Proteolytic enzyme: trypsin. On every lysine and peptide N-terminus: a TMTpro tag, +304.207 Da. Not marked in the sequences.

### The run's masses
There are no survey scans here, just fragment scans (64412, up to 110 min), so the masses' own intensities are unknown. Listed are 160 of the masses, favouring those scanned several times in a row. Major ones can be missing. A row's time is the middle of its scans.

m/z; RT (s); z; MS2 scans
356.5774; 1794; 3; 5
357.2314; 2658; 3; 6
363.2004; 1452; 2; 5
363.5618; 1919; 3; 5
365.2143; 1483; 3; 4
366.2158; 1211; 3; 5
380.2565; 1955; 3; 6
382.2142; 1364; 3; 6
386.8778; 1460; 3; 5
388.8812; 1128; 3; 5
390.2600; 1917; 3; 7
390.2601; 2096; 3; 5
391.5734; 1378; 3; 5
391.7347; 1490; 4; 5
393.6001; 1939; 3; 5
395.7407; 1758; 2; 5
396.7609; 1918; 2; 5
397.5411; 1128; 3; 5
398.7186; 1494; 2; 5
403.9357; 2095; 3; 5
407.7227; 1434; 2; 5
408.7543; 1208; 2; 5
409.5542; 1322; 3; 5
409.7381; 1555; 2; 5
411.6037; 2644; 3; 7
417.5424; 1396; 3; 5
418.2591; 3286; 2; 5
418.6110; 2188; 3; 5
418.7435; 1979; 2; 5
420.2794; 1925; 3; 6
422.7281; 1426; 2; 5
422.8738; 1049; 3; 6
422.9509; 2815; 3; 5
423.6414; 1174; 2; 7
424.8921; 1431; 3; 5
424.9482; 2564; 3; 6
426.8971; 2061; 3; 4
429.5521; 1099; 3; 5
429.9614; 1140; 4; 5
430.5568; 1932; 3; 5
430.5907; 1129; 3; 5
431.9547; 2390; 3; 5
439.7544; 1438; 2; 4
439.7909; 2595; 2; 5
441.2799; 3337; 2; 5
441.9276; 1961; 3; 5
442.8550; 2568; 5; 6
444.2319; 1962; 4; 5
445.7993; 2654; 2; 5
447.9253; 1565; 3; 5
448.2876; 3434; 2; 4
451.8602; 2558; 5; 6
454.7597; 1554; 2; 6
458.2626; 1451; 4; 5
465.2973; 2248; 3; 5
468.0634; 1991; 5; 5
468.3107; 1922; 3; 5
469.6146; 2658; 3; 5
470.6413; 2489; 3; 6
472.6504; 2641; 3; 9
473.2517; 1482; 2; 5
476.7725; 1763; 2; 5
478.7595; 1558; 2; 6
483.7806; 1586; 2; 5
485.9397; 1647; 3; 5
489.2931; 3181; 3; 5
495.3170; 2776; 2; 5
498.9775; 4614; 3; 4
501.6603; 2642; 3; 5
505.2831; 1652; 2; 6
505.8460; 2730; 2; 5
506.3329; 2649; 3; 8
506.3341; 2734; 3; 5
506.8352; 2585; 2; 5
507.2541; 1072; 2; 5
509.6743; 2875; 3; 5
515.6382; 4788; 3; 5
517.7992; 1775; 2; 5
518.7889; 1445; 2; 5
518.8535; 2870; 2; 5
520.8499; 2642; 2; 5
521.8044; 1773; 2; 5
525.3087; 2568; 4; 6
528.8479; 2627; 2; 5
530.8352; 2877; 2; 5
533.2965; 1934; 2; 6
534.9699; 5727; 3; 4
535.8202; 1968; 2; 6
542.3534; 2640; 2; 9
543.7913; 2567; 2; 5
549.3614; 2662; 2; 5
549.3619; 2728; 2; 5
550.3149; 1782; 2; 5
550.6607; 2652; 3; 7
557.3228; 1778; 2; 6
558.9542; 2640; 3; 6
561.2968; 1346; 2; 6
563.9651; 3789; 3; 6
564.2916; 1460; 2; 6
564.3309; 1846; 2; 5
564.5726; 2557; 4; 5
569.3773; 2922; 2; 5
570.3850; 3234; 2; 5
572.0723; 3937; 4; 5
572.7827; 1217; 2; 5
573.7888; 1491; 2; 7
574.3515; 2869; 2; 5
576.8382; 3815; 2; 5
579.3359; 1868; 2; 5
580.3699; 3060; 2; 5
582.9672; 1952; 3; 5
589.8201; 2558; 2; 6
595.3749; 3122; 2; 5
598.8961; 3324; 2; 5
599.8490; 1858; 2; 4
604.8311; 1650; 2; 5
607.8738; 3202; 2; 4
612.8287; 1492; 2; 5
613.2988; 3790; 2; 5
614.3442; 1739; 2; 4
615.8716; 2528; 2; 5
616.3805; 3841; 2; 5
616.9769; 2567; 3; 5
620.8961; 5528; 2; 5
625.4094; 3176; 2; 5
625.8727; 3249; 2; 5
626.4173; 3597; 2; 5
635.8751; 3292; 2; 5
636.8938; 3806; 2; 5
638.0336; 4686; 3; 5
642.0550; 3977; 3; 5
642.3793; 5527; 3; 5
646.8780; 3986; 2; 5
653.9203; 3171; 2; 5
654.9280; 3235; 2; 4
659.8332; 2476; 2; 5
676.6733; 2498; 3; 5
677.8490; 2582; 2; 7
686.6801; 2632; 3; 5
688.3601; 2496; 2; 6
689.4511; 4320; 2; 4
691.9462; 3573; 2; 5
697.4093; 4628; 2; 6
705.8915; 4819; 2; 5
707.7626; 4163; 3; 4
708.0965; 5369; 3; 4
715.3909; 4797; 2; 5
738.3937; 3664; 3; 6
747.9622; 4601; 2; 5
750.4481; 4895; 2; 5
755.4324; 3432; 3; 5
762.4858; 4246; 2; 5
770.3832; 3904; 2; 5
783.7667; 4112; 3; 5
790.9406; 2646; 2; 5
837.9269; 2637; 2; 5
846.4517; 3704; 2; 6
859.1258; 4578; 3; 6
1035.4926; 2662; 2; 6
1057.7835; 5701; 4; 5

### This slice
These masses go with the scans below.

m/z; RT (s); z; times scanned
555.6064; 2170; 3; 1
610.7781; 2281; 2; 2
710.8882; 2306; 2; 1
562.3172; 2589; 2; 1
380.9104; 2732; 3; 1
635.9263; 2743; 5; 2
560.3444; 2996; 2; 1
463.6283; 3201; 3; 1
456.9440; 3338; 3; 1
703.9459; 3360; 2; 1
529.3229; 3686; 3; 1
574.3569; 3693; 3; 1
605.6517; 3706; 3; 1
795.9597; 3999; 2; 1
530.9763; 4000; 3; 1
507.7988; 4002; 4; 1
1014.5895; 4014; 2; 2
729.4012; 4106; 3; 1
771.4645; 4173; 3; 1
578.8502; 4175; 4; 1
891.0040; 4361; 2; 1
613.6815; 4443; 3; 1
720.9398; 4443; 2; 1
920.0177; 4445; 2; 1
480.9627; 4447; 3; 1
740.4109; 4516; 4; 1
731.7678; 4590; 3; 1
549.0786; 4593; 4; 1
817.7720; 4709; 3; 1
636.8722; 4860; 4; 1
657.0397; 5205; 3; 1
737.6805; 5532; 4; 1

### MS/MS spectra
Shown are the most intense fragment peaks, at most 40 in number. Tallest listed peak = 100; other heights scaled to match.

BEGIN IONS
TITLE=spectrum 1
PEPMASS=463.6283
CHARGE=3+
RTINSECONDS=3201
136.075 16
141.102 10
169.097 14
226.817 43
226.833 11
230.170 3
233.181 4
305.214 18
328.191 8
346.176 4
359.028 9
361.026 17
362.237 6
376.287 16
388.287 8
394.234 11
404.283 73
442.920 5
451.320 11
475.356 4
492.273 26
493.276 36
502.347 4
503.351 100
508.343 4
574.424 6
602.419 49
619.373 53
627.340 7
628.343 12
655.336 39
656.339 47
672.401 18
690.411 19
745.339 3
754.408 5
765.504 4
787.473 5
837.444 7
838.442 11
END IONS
Assignments: 451.32 (y1), 508.34 (y2), 619.37 (y3), 690.41 (y4), 394.23 (y5++), 404.28 (b1), 503.35 (b2), 602.42 (b3), 672.40 (y4-H2O), 376.29 (a1), 475.36 (a2), 574.42 (a3), 141.10 (internal PA-CO), 169.10 (internal PA), 305.21 (intact tag)
Putative peptide: VVVPAE(-h2o)GK
Confidence: fairly confident

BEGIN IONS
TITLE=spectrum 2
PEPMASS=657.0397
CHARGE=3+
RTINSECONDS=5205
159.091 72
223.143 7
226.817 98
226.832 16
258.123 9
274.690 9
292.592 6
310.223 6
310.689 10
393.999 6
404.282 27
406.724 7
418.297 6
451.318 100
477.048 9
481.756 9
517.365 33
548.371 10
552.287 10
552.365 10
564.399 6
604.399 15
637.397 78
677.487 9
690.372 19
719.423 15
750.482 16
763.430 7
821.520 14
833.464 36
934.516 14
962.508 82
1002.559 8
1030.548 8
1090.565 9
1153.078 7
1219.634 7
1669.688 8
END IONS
Assignments: 451.32 (y1), 637.40 (y2), 750.48 (y3), 821.52 (y4), 404.28 (b1), 517.37 (b2), 604.40 (b3), 719.42 (b4), 833.46 (b5), 962.51 (b6), 1219.63 (b8), 310.69 (y2-NH3++), 934.52 (a6), 258.12 (internal WA), 159.09 (immonium W)
Putative peptide: VLSDNEWAIWK
Confidence: confident

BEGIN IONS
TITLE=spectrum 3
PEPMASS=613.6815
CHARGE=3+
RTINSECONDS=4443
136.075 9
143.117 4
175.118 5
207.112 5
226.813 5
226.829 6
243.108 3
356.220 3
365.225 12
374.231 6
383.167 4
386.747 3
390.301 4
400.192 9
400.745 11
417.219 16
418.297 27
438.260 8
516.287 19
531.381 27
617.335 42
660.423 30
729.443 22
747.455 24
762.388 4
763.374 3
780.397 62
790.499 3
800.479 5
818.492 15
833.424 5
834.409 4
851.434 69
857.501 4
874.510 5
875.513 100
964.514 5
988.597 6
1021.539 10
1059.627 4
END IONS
Assignments: 175.12 (y1), 417.22 (y3), 516.29 (y4), 617.34 (y5), 780.40 (y6), 851.43 (y7), 964.51 (y8), 1021.54 (y9), 418.30 (b1), 531.38 (b2), 660.42 (b3), 747.46 (b4), 818.49 (b5), 875.51 (b6), 988.60 (b7), 1059.63 (b8), 400.19 (y3-NH3), 762.39 (y6-H2O), 763.37 (y6-NH3), 833.42 (y7-H2O), 834.41 (y7-NH3), 729.44 (b4-H2O), 800.48 (b5-H2O), 857.50 (b6-H2O), 390.30 (a1), 790.50 (a5), 243.11 (internal NQ), 136.08 (immonium Y)
Putative peptide: LLESAGIAYTVNQR
Confidence: confident

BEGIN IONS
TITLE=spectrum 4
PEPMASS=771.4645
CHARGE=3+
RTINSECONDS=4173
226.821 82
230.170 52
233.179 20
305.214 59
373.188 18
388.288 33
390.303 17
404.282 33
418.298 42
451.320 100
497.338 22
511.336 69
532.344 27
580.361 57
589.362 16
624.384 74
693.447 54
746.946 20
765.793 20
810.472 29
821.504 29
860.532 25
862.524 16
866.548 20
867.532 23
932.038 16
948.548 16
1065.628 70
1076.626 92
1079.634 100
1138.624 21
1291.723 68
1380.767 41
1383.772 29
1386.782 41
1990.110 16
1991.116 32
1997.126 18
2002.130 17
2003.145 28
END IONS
Assignments: 451.32 (y1), 580.36 (y2), 693.45 (y3), 821.50 (y4), 1065.63 (y6), 1291.72 (y8), 418.30 (b1), 532.34 (b2), 589.36 (b3), 511.34 (b4++), 624.38 (b6++), 810.47 (b9++), 390.30 (a1), 765.79 (p-NH3+++), 373.19 (internal PFQ), 305.21 (intact tag)
Putative peptide: LNGKPEPFQLEK
Confidence: confident

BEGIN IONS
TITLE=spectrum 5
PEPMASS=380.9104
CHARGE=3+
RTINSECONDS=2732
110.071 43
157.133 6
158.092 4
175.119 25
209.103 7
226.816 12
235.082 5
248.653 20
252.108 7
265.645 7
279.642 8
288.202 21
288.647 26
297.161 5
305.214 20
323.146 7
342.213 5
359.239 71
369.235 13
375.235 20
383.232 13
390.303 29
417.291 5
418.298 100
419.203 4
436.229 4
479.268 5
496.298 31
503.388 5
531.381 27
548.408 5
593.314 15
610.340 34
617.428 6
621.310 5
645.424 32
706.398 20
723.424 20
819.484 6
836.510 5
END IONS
Assignments: 175.12 (y1), 288.20 (y2), 359.24 (y3), 496.30 (y4), 248.65 (y4++), 610.34 (y5), 723.42 (y6), 418.30 (b1), 531.38 (b2), 645.42 (b3), 158.09 (y1-NH3), 342.21 (y3-NH3), 479.27 (y4-NH3), 593.31 (y5-NH3), 297.16 (y5-NH3++), 706.40 (y6-NH3), 383.23 (b4-NH3++), 390.30 (a1), 503.39 (a2), 617.43 (a3), 375.24 (p-NH3+++), 209.10 (internal HA), 252.11 (internal NH), 323.15 (internal NHA), 436.23 (internal INHA), 110.07 (immonium H), 305.21 (intact tag)
Putative peptide: LINHAIR
Confidence: confident

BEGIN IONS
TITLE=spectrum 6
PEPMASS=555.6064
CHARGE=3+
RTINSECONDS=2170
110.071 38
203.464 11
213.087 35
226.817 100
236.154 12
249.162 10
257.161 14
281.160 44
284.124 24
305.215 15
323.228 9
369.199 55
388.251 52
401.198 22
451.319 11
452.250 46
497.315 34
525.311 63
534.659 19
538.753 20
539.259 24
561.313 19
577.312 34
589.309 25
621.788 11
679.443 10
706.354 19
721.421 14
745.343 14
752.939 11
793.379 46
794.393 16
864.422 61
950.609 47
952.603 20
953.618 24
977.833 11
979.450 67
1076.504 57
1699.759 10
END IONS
Assignments: 577.31 (y5), 706.35 (y6), 793.38 (y7), 864.42 (y8), 979.45 (y9), 1076.50 (y10), 538.75 (y10++), 452.25 (b1), 589.31 (b2), 401.20 (b4++), 257.16 (y2-NH3), 525.31 (b2-CH4SO), 621.79 (b9-H2O++), 561.31 (a2), 213.09 (internal PD), 284.12 (internal PDA), 110.07 (immonium H), 305.22 (intact tag), 539.26 (y10++ isotope)
Putative peptide: M(ox)HPDASEATMVR
Confidence: confident

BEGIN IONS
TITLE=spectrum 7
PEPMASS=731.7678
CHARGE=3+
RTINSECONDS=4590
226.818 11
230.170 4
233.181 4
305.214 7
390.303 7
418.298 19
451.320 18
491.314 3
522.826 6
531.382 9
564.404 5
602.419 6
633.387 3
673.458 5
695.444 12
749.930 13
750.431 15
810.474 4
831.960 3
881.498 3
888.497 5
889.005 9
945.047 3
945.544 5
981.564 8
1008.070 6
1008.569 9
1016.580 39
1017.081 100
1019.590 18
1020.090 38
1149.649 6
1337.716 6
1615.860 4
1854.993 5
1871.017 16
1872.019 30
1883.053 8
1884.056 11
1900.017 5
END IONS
Assignments: 451.32 (y1), 564.40 (y2), 695.44 (y3), 810.47 (y4), 1149.65 (y7), 831.96 (y12++), 888.50 (y13++), 418.30 (b1), 531.38 (b2), 602.42 (b3), 673.46 (b4), 522.83 (b7++), 749.93 (b11++), 390.30 (a1), 305.21 (intact tag), 750.43 (b11++ isotope), 889.01 (y13++ isotope)
Putative peptide: IIAATNRPLEDMIK
Confidence: confident

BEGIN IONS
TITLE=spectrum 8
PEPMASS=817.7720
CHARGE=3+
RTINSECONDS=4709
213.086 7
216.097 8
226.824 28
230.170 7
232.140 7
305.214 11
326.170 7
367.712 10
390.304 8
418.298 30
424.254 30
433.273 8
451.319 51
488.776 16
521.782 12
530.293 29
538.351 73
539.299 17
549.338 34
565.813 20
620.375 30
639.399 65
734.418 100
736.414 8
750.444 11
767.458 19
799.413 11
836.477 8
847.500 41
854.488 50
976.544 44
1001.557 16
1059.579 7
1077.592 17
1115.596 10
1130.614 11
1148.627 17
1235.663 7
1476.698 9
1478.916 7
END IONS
Assignments: 451.32 (y1), 538.35 (y2), 639.40 (y3), 767.46 (y4), 854.49 (y5), 1001.56 (y6), 1115.60 (y7), 418.30 (b1), 549.34 (b2), 620.38 (b3), 734.42 (b4), 847.50 (b5), 976.54 (b6), 1077.59 (b7), 1148.63 (b8), 1235.66 (b9), 836.48 (y5-H2O), 1059.58 (b7-H2O), 1130.61 (b8-H2O), 390.30 (a1), 216.10 (internal TN), 305.21 (intact tag)
Putative peptide: IMANLETASTNFSQTSK
Confidence: confident

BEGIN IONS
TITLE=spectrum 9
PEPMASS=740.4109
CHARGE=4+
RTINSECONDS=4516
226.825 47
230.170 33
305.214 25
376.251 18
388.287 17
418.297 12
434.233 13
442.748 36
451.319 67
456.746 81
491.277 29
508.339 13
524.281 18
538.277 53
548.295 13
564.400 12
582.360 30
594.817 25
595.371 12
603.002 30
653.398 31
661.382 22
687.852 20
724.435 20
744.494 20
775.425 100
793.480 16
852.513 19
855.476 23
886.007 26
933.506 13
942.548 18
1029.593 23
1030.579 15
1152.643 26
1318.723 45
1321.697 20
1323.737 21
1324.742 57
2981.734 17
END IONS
Assignments: 451.32 (y1), 582.36 (y2), 653.40 (y3), 724.44 (y4), 855.48 (y5), 1152.64 (y8), 886.01 (y11++), 942.55 (y12++), 376.25 (b1), 491.28 (b2), 548.30 (b3), 661.38 (b4), 775.43 (b5), 456.75 (b6++), 538.28 (b7++), 594.82 (b8++), 687.85 (b10++), 603.00 (b11+++), 305.21 (intact tag)
Putative peptide: AN(deam)GLNHYLADKPTVMAAMK
Confidence: confident

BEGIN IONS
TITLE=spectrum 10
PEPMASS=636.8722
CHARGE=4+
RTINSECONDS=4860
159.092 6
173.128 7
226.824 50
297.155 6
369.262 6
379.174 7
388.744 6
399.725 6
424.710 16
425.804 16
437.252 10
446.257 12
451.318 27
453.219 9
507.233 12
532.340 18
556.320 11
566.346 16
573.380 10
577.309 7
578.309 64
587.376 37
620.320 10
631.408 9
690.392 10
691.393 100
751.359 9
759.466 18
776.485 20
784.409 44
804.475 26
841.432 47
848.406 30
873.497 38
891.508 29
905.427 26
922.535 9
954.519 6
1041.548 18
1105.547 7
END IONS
Assignments: 451.32 (y1), 566.35 (y2), 776.49 (y4), 388.74 (y4++), 532.34 (b2), 631.41 (b3), 759.47 (b4), 922.54 (b5)
Putative peptide: LNVQYPTAPQAPLAPLDK
Confidence: fairly confident
Apparently also in the isolation window: SADLISIGPMLQGM(ox)R (3+, m/z 637.01): 379.17 (y3), 507.23 (y4), 578.31 (b3), 620.32 (y5), 691.39 (b4), 751.36 (y6), 804.48 (b5), 848.41 (y7), 891.51 (b6), 905.43 (y8), 1105.55 (y10)

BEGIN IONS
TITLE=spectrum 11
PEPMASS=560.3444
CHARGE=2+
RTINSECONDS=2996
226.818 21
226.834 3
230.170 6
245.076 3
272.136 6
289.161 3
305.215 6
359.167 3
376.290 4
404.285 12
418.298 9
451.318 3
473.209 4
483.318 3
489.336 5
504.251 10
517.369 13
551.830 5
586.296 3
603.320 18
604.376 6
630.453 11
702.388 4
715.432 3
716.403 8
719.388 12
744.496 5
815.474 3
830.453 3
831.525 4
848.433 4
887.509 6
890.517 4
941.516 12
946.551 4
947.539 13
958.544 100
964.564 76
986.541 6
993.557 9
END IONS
Assignments: 289.16 (y2), 603.32 (y5), 716.40 (y6), 404.29 (b1), 517.37 (b2), 630.45 (b3), 744.50 (b4), 831.53 (b5), 272.14 (y2-NH3), 359.17 (y3-NH3), 473.21 (y4-NH3), 586.30 (y5-NH3), 376.29 (a1), 551.83 (p-NH3++), 305.22 (intact tag)
Putative peptide: VLLNSNR
Confidence: confident
Apparently also in the isolation window: LADDEQVVTNGGR (3+, m/z 559.96): 489.34 (b2), 504.25 (y5), 702.39 (y7), 719.39 (b4), 830.45 (y8), 848.43 (b5)

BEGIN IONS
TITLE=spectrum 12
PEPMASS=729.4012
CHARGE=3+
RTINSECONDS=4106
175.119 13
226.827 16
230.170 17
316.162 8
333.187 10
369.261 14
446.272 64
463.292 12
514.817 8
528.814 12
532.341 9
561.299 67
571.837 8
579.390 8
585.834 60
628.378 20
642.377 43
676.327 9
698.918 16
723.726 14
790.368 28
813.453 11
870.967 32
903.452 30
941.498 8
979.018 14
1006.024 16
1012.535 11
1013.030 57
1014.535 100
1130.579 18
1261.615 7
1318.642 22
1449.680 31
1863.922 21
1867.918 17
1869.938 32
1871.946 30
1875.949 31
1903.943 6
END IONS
Assignments: 175.12 (y1), 333.19 (y3), 446.27 (y4), 561.30 (y5), 676.33 (y6), 790.37 (y7), 903.45 (y8), 1130.58 (y10), 1261.62 (y11), 1318.64 (y12), 1449.68 (y13), 369.26 (b1++), 463.29 (b3++), 528.81 (b4++), 585.83 (b5++), 642.38 (b6++), 698.92 (b7++), 813.45 (b9++), 870.97 (b10++), 316.16 (y3-NH3), 723.73 (p-NH3+++)
Putative peptide: KMGMNIINDDITGR
Confidence: confident

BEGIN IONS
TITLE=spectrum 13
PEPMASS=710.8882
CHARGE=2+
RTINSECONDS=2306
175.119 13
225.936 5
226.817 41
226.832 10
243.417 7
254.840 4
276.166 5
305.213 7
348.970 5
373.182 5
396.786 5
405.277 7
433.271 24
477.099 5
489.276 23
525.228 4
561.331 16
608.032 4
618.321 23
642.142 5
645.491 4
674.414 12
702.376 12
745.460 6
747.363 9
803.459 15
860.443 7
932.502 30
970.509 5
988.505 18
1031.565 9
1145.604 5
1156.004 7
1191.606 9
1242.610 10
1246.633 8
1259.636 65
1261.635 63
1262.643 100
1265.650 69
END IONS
Assignments: 175.12 (y1), 276.17 (y2), 489.28 (y4), 618.32 (y5), 747.36 (y6), 860.44 (y7), 988.51 (y8), 433.27 (b1), 561.33 (b2), 674.41 (b3), 803.46 (b4), 932.50 (b5), 1031.57 (b6), 1145.60 (b7), 373.18 (y3-NH3), 405.28 (a1), 702.38 (p-NH3++), 305.21 (intact tag)
Putative peptide: QQIEEVNTR
Confidence: confident

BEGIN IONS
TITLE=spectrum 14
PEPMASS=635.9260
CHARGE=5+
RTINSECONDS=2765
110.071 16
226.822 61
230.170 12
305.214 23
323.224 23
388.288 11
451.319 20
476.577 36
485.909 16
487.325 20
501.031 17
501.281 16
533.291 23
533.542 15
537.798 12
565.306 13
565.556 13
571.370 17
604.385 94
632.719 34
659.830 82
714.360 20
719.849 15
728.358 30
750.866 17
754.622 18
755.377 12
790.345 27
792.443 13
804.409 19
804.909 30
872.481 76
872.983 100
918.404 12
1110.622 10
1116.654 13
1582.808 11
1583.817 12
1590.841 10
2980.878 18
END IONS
Assignments: 790.35 (y6), 918.40 (y7), 804.41 (y10++), 659.83 (b8++), 728.36 (b9++), 485.91 (b9+++), 719.85 (b9-NH3++), 110.07 (immonium H), 305.21 (intact tag), 804.91 (y10++ isotope)
Putative peptide: EELERENNHLKEQQN(deam)GWQER
Confidence: tentative
Competing matches: EELERENNHLKEQQNGWQ(deam)ER - doubtful

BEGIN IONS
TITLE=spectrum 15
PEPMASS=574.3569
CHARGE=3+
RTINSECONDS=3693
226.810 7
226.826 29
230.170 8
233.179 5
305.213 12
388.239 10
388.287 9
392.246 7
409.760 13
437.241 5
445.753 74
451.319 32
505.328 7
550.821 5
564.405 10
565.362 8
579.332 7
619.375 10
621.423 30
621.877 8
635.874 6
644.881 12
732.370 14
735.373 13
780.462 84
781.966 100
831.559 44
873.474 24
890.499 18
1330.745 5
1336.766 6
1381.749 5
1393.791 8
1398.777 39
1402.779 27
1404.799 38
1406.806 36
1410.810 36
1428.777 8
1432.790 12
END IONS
Assignments: 451.32 (y1), 564.41 (y2), 621.42 (y3), 831.56 (y5), 392.25 (b1), 505.33 (b2), 619.38 (b3), 388.24 (b4++), 890.50 (b5), 445.75 (b5++), 550.82 (b7++), 579.33 (b8++), 635.87 (b9++), 873.47 (b5-NH3), 437.24 (b5-NH3++), 305.21 (intact tag)
Putative peptide: SLNRDPLGLK
Confidence: confident

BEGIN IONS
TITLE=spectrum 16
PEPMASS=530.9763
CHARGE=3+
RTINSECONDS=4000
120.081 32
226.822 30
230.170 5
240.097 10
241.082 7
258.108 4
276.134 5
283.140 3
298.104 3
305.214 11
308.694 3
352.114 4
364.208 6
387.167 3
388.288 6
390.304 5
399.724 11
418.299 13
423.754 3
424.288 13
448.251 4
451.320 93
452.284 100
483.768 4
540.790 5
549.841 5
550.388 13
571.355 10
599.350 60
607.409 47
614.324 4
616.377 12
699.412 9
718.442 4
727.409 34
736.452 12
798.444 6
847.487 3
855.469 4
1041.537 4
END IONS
Assignments: 451.32 (y1), 550.39 (y2), 607.41 (y3), 736.45 (y4), 452.28 (b1), 599.35 (b2), 727.41 (b3), 855.47 (b4), 1041.54 (b6), 718.44 (y4-H2O), 847.49 (y5-NH3), 423.75 (y5-H2O++), 424.29 (a1), 571.36 (a2), 699.41 (a3), 240.10 (internal QE-H2O), 258.11 (internal QE), 276.13 (internal FQ), 120.08 (immonium F), 305.21 (intact tag)
Putative peptide: FFQQEGVK
Confidence: confident

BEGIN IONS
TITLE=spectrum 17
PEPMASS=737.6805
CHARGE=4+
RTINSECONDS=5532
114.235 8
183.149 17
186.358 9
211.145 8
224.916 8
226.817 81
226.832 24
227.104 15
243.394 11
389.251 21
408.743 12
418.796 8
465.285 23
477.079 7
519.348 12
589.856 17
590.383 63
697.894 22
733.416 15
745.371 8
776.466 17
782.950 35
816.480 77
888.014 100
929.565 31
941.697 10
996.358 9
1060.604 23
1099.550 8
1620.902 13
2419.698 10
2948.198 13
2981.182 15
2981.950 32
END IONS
Assignments: 389.25 (y3), 589.86 (y7++), 697.89 (y9++), 733.42 (y10++), 782.95 (y11++), 888.01 (y13++), 519.35 (b2), 590.38 (b3), 816.48 (b5), 929.57 (b6), 1060.60 (b7), 183.15 (internal IP-CO), 211.15 (internal IP), 227.10 (internal PE)
Putative peptide: TLAPEIMIPLVATDKELDTLR
Confidence: confident

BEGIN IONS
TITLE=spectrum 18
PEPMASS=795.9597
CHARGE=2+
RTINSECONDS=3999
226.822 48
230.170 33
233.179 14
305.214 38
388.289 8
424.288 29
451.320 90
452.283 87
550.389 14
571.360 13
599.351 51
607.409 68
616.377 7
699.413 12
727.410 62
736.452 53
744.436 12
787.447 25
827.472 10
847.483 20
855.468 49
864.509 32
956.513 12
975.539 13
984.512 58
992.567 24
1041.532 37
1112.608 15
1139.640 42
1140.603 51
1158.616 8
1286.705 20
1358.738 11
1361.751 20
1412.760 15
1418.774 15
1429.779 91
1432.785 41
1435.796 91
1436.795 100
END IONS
The same neutral mass as scan 16, at another charge and at about the same time. Recurring here: scan 16's b2, b3, b4, b6, y1, y2, y3 and y4.
Assignments: 451.32 (y1), 550.39 (y2), 607.41 (y3), 736.45 (y4), 864.51 (y5), 992.57 (y6), 1139.64 (y7), 452.28 (b1), 599.35 (b2), 727.41 (b3), 855.47 (b4), 984.51 (b5), 1041.53 (b6), 1140.60 (b7), 847.48 (y5-NH3), 975.54 (y6-NH3), 424.29 (a1), 571.36 (a2), 699.41 (a3), 827.47 (a4), 956.51 (a5), 1112.61 (a7), 787.45 (p-NH3++), 305.21 (intact tag)
Putative peptide: FFQQEGVK
Confidence: confident

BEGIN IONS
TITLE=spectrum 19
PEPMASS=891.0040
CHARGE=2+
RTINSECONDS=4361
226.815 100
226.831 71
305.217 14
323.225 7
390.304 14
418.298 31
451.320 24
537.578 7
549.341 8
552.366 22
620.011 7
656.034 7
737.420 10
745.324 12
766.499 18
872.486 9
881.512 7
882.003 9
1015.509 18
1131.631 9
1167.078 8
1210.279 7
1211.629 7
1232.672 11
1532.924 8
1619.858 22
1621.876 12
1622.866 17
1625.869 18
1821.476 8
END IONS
Assignments: 451.32 (y1), 552.37 (y2), 766.50 (y4), 1131.63 (y7), 1232.67 (y8), 418.30 (b1), 549.34 (b2), 737.42 (b4), 1015.51 (b6), 1211.63 (b8-H2O), 390.30 (a1), 882.00 (p-H2O++), 305.22 (intact tag)
Putative peptide: LMTSYDTLTK
Confidence: confident

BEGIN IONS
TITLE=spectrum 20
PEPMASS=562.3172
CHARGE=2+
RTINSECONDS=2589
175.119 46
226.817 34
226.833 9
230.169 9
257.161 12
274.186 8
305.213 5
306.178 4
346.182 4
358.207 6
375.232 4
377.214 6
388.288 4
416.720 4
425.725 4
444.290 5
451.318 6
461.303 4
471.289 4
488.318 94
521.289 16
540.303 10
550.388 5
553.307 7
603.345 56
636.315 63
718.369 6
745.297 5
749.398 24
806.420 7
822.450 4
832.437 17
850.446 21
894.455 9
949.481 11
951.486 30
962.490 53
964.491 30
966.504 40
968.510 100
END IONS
Assignments: 175.12 (y1), 274.19 (y2), 375.23 (y3), 488.32 (y4), 603.35 (y5), 718.37 (y6), 521.29 (b2), 636.32 (b3), 749.40 (b4), 850.45 (b5), 257.16 (y2-NH3), 358.21 (y3-NH3), 471.29 (y4-NH3), 832.44 (b5-H2O), 822.45 (a5), 553.31 (p-H2O++), 305.21 (intact tag)
Putative peptide: TDDLTVR
Confidence: confident

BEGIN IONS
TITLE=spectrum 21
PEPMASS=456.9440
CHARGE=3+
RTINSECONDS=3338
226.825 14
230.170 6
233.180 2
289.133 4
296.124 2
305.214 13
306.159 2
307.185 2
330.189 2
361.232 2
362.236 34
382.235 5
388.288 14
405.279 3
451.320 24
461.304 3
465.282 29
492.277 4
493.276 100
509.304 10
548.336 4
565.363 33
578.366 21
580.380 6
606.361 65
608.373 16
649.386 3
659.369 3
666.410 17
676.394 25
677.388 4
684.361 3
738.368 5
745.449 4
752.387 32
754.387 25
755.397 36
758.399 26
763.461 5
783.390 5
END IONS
Assignments: 451.32 (y1), 565.36 (y2), 666.41 (y3), 763.46 (y4), 382.24 (y4++), 362.24 (b1), 493.28 (b2), 606.36 (b3), 548.34 (y2-NH3), 649.39 (y3-NH3), 745.45 (y4-H2O), 465.28 (a2), 578.37 (a3), 305.21 (intact tag)
Putative peptide: GMLPTNK
Confidence: confident

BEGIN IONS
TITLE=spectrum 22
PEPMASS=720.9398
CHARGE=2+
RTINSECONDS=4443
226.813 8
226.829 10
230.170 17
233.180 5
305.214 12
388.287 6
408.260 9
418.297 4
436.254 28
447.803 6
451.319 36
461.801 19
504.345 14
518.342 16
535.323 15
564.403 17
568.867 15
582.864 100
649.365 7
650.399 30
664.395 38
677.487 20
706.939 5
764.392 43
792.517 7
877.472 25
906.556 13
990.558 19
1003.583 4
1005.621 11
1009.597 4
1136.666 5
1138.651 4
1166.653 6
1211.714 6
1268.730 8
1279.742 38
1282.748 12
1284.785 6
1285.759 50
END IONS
Assignments: 451.32 (y1), 564.40 (y2), 677.49 (y3), 792.52 (y4), 906.56 (y5), 1005.62 (y6), 436.25 (b1), 535.32 (b2), 649.37 (b3), 764.39 (b4), 877.47 (b5), 990.56 (b6), 408.26 (a1), 305.21 (intact tag)
Putative peptide: MVNDLLK
Confidence: confident

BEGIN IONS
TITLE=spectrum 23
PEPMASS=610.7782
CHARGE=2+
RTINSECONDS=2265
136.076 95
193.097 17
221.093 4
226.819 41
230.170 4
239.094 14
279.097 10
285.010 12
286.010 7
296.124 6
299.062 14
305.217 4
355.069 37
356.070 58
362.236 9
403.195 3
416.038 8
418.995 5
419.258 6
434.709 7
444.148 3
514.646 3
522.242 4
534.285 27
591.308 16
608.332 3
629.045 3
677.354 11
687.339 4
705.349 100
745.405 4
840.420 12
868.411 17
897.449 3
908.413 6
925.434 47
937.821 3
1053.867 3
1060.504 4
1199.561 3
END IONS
Assignments: 296.12 (y2), 362.24 (b1), 419.26 (b2), 534.29 (b3), 591.31 (b4), 705.35 (b5), 868.41 (b6), 925.43 (b7), 279.10 (y2-NH3), 687.34 (b5-H2O), 908.41 (b7-NH3), 677.35 (a5), 840.42 (a6), 193.10 (internal YG-CO), 221.09 (internal YG), 136.08 (immonium Y), 305.22 (intact tag)
Putative peptide: GGDGNYGYN
Confidence: confident

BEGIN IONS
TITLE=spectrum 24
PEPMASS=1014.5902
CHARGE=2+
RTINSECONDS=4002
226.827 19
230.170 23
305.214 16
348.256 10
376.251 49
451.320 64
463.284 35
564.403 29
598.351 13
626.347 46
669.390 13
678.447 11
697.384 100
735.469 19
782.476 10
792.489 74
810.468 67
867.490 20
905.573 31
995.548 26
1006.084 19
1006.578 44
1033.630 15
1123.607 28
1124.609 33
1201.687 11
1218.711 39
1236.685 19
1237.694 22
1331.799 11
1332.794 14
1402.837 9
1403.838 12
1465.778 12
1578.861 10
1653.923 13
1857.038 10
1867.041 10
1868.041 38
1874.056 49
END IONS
Assignments: 451.32 (y1), 564.40 (y2), 678.45 (y3), 735.47 (y4), 792.49 (y5), 905.57 (y6), 1033.63 (y7), 1218.71 (y9), 1331.80 (y10), 1402.84 (y11), 376.25 (b1), 463.28 (b2), 626.35 (b3), 697.38 (b4), 810.47 (b5), 867.49 (b6), 995.55 (b7), 1123.61 (b8), 1236.69 (b9), 1201.69 (y9-NH3), 348.26 (a1), 598.35 (a3), 669.39 (a4), 782.48 (a5), 1006.08 (p-NH3++), 305.21 (intact tag), 1006.58 (p-NH3++ isotope), 1124.61 (b8 isotope), 1237.69 (b9 isotope), 1332.79 (y10 isotope), 1403.84 (y11 isotope)
Putative peptide: ASYAIGQQIGGNLK
Confidence: confident

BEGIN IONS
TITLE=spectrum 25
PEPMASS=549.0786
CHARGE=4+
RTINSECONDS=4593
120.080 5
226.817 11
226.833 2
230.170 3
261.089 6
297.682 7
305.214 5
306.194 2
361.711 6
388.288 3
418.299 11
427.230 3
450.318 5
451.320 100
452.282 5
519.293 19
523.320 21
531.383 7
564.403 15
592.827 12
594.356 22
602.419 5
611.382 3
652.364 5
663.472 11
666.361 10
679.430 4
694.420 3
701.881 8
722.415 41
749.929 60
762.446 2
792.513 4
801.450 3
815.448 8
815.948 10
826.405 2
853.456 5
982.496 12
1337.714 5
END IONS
The same neutral mass as scan 7, in a different charge state and at about the same time. Recurring here: that scan's b1, b2, b3, b11++, y1 and y2.
Assignments: 451.32 (y1), 564.40 (y2), 418.30 (b1), 531.38 (b2), 602.42 (b3), 749.93 (b11++), 815.45 (b12++), 701.88 (y9-NH3++), 305.21 (intact tag), 815.95 (b12++ isotope)
Putative peptide: IIAATNRPLEDMIK
Confidence: fairly confident

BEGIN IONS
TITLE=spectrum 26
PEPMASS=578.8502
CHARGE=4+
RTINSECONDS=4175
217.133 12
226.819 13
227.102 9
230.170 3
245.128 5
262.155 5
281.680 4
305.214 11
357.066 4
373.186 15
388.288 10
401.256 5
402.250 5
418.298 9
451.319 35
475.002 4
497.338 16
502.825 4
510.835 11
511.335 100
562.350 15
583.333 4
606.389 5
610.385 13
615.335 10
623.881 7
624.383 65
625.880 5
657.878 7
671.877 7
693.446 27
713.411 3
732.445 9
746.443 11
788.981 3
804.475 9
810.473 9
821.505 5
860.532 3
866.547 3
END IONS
The same neutral mass as scan 4, at another charge and at about the same time. Recurring here: scan 4's b1, b4++, b6++, b9++, y1, y3 and y4.
Assignments: 451.32 (y1), 693.45 (y3), 821.51 (y4), 418.30 (b1), 511.34 (b4++), 624.38 (b6++), 746.44 (b8++), 810.47 (b9++), 562.35 (y2-H2O), 281.68 (y2-H2O++), 804.48 (y4-NH3), 402.25 (y4-H2O++), 502.83 (b4-NH3++), 217.13 (internal PF-CO), 227.10 (internal PE), 245.13 (internal PF), 373.19 (internal PFQ), 305.21 (intact tag)
Putative peptide: LNGKPEPFQLEK
Confidence: confident

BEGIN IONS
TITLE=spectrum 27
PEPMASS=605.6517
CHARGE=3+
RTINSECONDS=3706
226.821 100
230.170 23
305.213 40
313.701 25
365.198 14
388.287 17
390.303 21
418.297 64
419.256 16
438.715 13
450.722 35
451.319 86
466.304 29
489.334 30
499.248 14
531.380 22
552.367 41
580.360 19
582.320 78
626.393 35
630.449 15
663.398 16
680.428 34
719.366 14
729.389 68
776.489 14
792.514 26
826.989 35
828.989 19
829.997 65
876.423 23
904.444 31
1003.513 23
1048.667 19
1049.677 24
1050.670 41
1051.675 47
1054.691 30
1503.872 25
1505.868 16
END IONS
Assignments: 451.32 (y1), 552.37 (y2), 680.43 (y3), 419.26 (b1), 582.32 (b2), 729.39 (b3), 876.42 (b4), 663.40 (y3-NH3), 305.21 (intact tag)
Putative peptide: NYFM(ox)QMQTK
Confidence: confident

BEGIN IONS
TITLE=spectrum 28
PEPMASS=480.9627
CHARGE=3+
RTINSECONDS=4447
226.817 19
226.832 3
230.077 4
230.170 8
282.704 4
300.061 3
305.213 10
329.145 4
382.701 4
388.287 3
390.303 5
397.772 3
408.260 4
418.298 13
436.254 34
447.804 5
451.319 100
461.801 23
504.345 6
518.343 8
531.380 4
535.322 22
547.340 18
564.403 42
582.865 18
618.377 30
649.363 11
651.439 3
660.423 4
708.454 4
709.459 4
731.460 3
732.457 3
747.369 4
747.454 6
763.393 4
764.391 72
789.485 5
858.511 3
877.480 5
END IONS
Same neutral mass as scan 22, at another charge and at about the same time. Recurring here: scan 22's b1, b2, b3, b4, b5, y1 and y2.
Assignments: 451.32 (y1), 564.40 (y2), 282.70 (y2++), 436.25 (b1), 535.32 (b2), 649.36 (b3), 764.39 (b4), 877.48 (b5), 747.37 (b4-NH3), 408.26 (a1), 230.08 (internal ND), 329.15 (internal VND), 305.21 (intact tag)
Putative peptide: MVNDLLK
Confidence: confident
Apparently also in the isolation window: IEALGSLK (3+, m/z 480.31): 547.34 (b2), 618.38 (b3), 651.44 (y3), 708.45 (y4), 731.46 (b4)

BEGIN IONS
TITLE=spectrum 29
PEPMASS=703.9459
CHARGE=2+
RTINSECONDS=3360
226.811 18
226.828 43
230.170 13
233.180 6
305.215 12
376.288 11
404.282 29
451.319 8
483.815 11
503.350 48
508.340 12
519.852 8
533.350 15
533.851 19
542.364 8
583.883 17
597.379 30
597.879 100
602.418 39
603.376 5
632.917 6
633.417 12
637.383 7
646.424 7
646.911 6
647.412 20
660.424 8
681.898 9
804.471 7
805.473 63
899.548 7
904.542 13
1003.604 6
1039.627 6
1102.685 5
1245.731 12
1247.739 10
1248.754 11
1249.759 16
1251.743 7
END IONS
Relative to scan 1, this peptide measures about 18.01 Da heavier. The peaks in common include that scan's b1, b2, b3, y1 and y2. Shifted by that mass: that scan's y3 to 637.38.
Assignments: 451.32 (y1), 508.34 (y2), 637.38 (y3), 805.47 (y5), 904.54 (y6), 1003.60 (y7), 404.28 (b1), 503.35 (b2), 602.42 (b3), 899.55 (b6), 376.29 (a1), 305.22 (intact tag)
Putative peptide: VVVPAEGK
Confidence: confident

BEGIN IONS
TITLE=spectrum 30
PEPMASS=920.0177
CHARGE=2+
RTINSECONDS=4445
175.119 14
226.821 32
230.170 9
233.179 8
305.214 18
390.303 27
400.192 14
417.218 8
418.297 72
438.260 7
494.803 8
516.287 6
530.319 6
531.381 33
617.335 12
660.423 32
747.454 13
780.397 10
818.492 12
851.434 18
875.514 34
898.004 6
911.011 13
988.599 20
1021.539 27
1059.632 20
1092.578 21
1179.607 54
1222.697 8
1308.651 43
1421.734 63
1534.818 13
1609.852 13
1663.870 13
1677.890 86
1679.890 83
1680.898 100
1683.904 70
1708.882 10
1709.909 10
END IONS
Same neutral mass as scan 3, at another charge and at about the same time. The peaks in common include that scan's b8, y1, y3, y4, y5, y6, y7 and y9.
Assignments: 175.12 (y1), 417.22 (y3), 516.29 (y4), 617.34 (y5), 780.40 (y6), 851.43 (y7), 1021.54 (y9), 1092.58 (y10), 1179.61 (y11), 1308.65 (y12), 1421.73 (y13), 418.30 (b1), 531.38 (b2), 660.42 (b3), 747.45 (b4), 818.49 (b5), 875.51 (b6), 988.60 (b7), 1059.63 (b8), 1222.70 (b9), 400.19 (y3-NH3), 390.30 (a1), 911.01 (p-H2O++), 305.21 (intact tag)
Putative peptide: LLESAGIAYTVNQR
Confidence: confident

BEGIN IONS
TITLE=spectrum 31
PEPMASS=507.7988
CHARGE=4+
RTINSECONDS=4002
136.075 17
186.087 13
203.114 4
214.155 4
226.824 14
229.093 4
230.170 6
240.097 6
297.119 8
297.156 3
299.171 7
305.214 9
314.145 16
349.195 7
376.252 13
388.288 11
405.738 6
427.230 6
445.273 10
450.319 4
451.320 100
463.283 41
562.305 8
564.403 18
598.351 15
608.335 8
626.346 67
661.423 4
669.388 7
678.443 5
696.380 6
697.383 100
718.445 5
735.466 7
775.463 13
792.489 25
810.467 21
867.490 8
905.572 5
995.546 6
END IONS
The same neutral mass as scan 24, at another charge and at about the same time. Recurring here: scan 24's b6, b7, y1, y2, y3, y4, y5 and y6.
Assignments: 451.32 (y1), 564.40 (y2), 678.44 (y3), 735.47 (y4), 792.49 (y5), 905.57 (y6), 376.25 (b1), 463.28 (b2), 626.35 (b3), 697.38 (b4), 810.47 (b5), 867.49 (b6), 995.55 (b7), 661.42 (y3-NH3), 718.45 (y4-NH3), 775.46 (y5-NH3), 445.27 (b2-H2O), 608.34 (b3-H2O), 598.35 (a3), 669.39 (a4), 186.09 (internal GQ), 229.09 (internal GGN), 299.17 (internal IGQ), 314.15 (internal GQQ), 427.23 (internal IGQQ), 136.08 (immonium Y), 305.21 (intact tag)
Putative peptide: ASYAIGQQIGGNLK
Confidence: confident

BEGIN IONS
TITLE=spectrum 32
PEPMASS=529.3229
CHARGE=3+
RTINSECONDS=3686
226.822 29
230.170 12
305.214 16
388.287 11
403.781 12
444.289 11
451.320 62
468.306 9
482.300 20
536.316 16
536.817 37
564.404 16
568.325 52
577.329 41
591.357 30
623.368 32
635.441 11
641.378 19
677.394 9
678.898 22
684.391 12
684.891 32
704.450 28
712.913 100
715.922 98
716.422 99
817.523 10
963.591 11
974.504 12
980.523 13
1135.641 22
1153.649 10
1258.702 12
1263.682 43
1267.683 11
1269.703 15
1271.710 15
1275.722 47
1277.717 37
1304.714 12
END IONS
Assignments: 451.32 (y1), 623.37 (y3), 963.59 (b5), 482.30 (b5++), 1135.64 (b7), 568.33 (b7++), 591.36 (b2-NH3), 817.52 (b4-NH3), 305.21 (intact tag)
Putative peptide: RFLLEGDK
Confidence: fairly confident

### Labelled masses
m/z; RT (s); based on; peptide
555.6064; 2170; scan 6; M(ox)HPDASEATMVR
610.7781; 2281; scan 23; GGDGNYGYN
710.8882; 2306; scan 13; QQIEEVNTR
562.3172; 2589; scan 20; TDDLTVR
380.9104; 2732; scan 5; LINHAIR
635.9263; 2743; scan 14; EELERENNHLKEQQN(deam)GWQER (only a guess)
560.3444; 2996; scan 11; VLLNSNR
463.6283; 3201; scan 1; VVVPAE(-h2o)GK
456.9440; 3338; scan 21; GMLPTNK
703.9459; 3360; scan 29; VVVPAEGK
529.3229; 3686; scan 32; RFLLEGDK
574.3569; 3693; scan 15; SLNRDPLGLK
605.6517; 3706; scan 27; NYFM(ox)QMQTK
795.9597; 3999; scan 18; FFQQEGVK
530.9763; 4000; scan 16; FFQQEGVK
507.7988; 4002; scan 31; ASYAIGQQIGGNLK
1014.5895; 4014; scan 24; ASYAIGQQIGGNLK
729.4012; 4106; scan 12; KMGMNIINDDITGR
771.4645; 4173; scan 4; LNGKPEPFQLEK
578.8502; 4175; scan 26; LNGKPEPFQLEK
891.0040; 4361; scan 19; LMTSYDTLTK
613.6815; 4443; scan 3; LLESAGIAYTVNQR
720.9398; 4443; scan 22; MVNDLLK
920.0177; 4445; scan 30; LLESAGIAYTVNQR
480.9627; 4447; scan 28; MVNDLLK
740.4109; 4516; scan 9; AN(deam)GLNHYLADKPTVMAAMK
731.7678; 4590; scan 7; IIAATNRPLEDMIK
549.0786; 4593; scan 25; IIAATNRPLEDMIK
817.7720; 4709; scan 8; IMANLETASTNFSQTSK
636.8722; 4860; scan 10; LNVQYPTAPQAPLAPLDK
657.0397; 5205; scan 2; VLSDNEWAIWK
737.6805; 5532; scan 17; TLAPEIMIPLVATDKELDTLR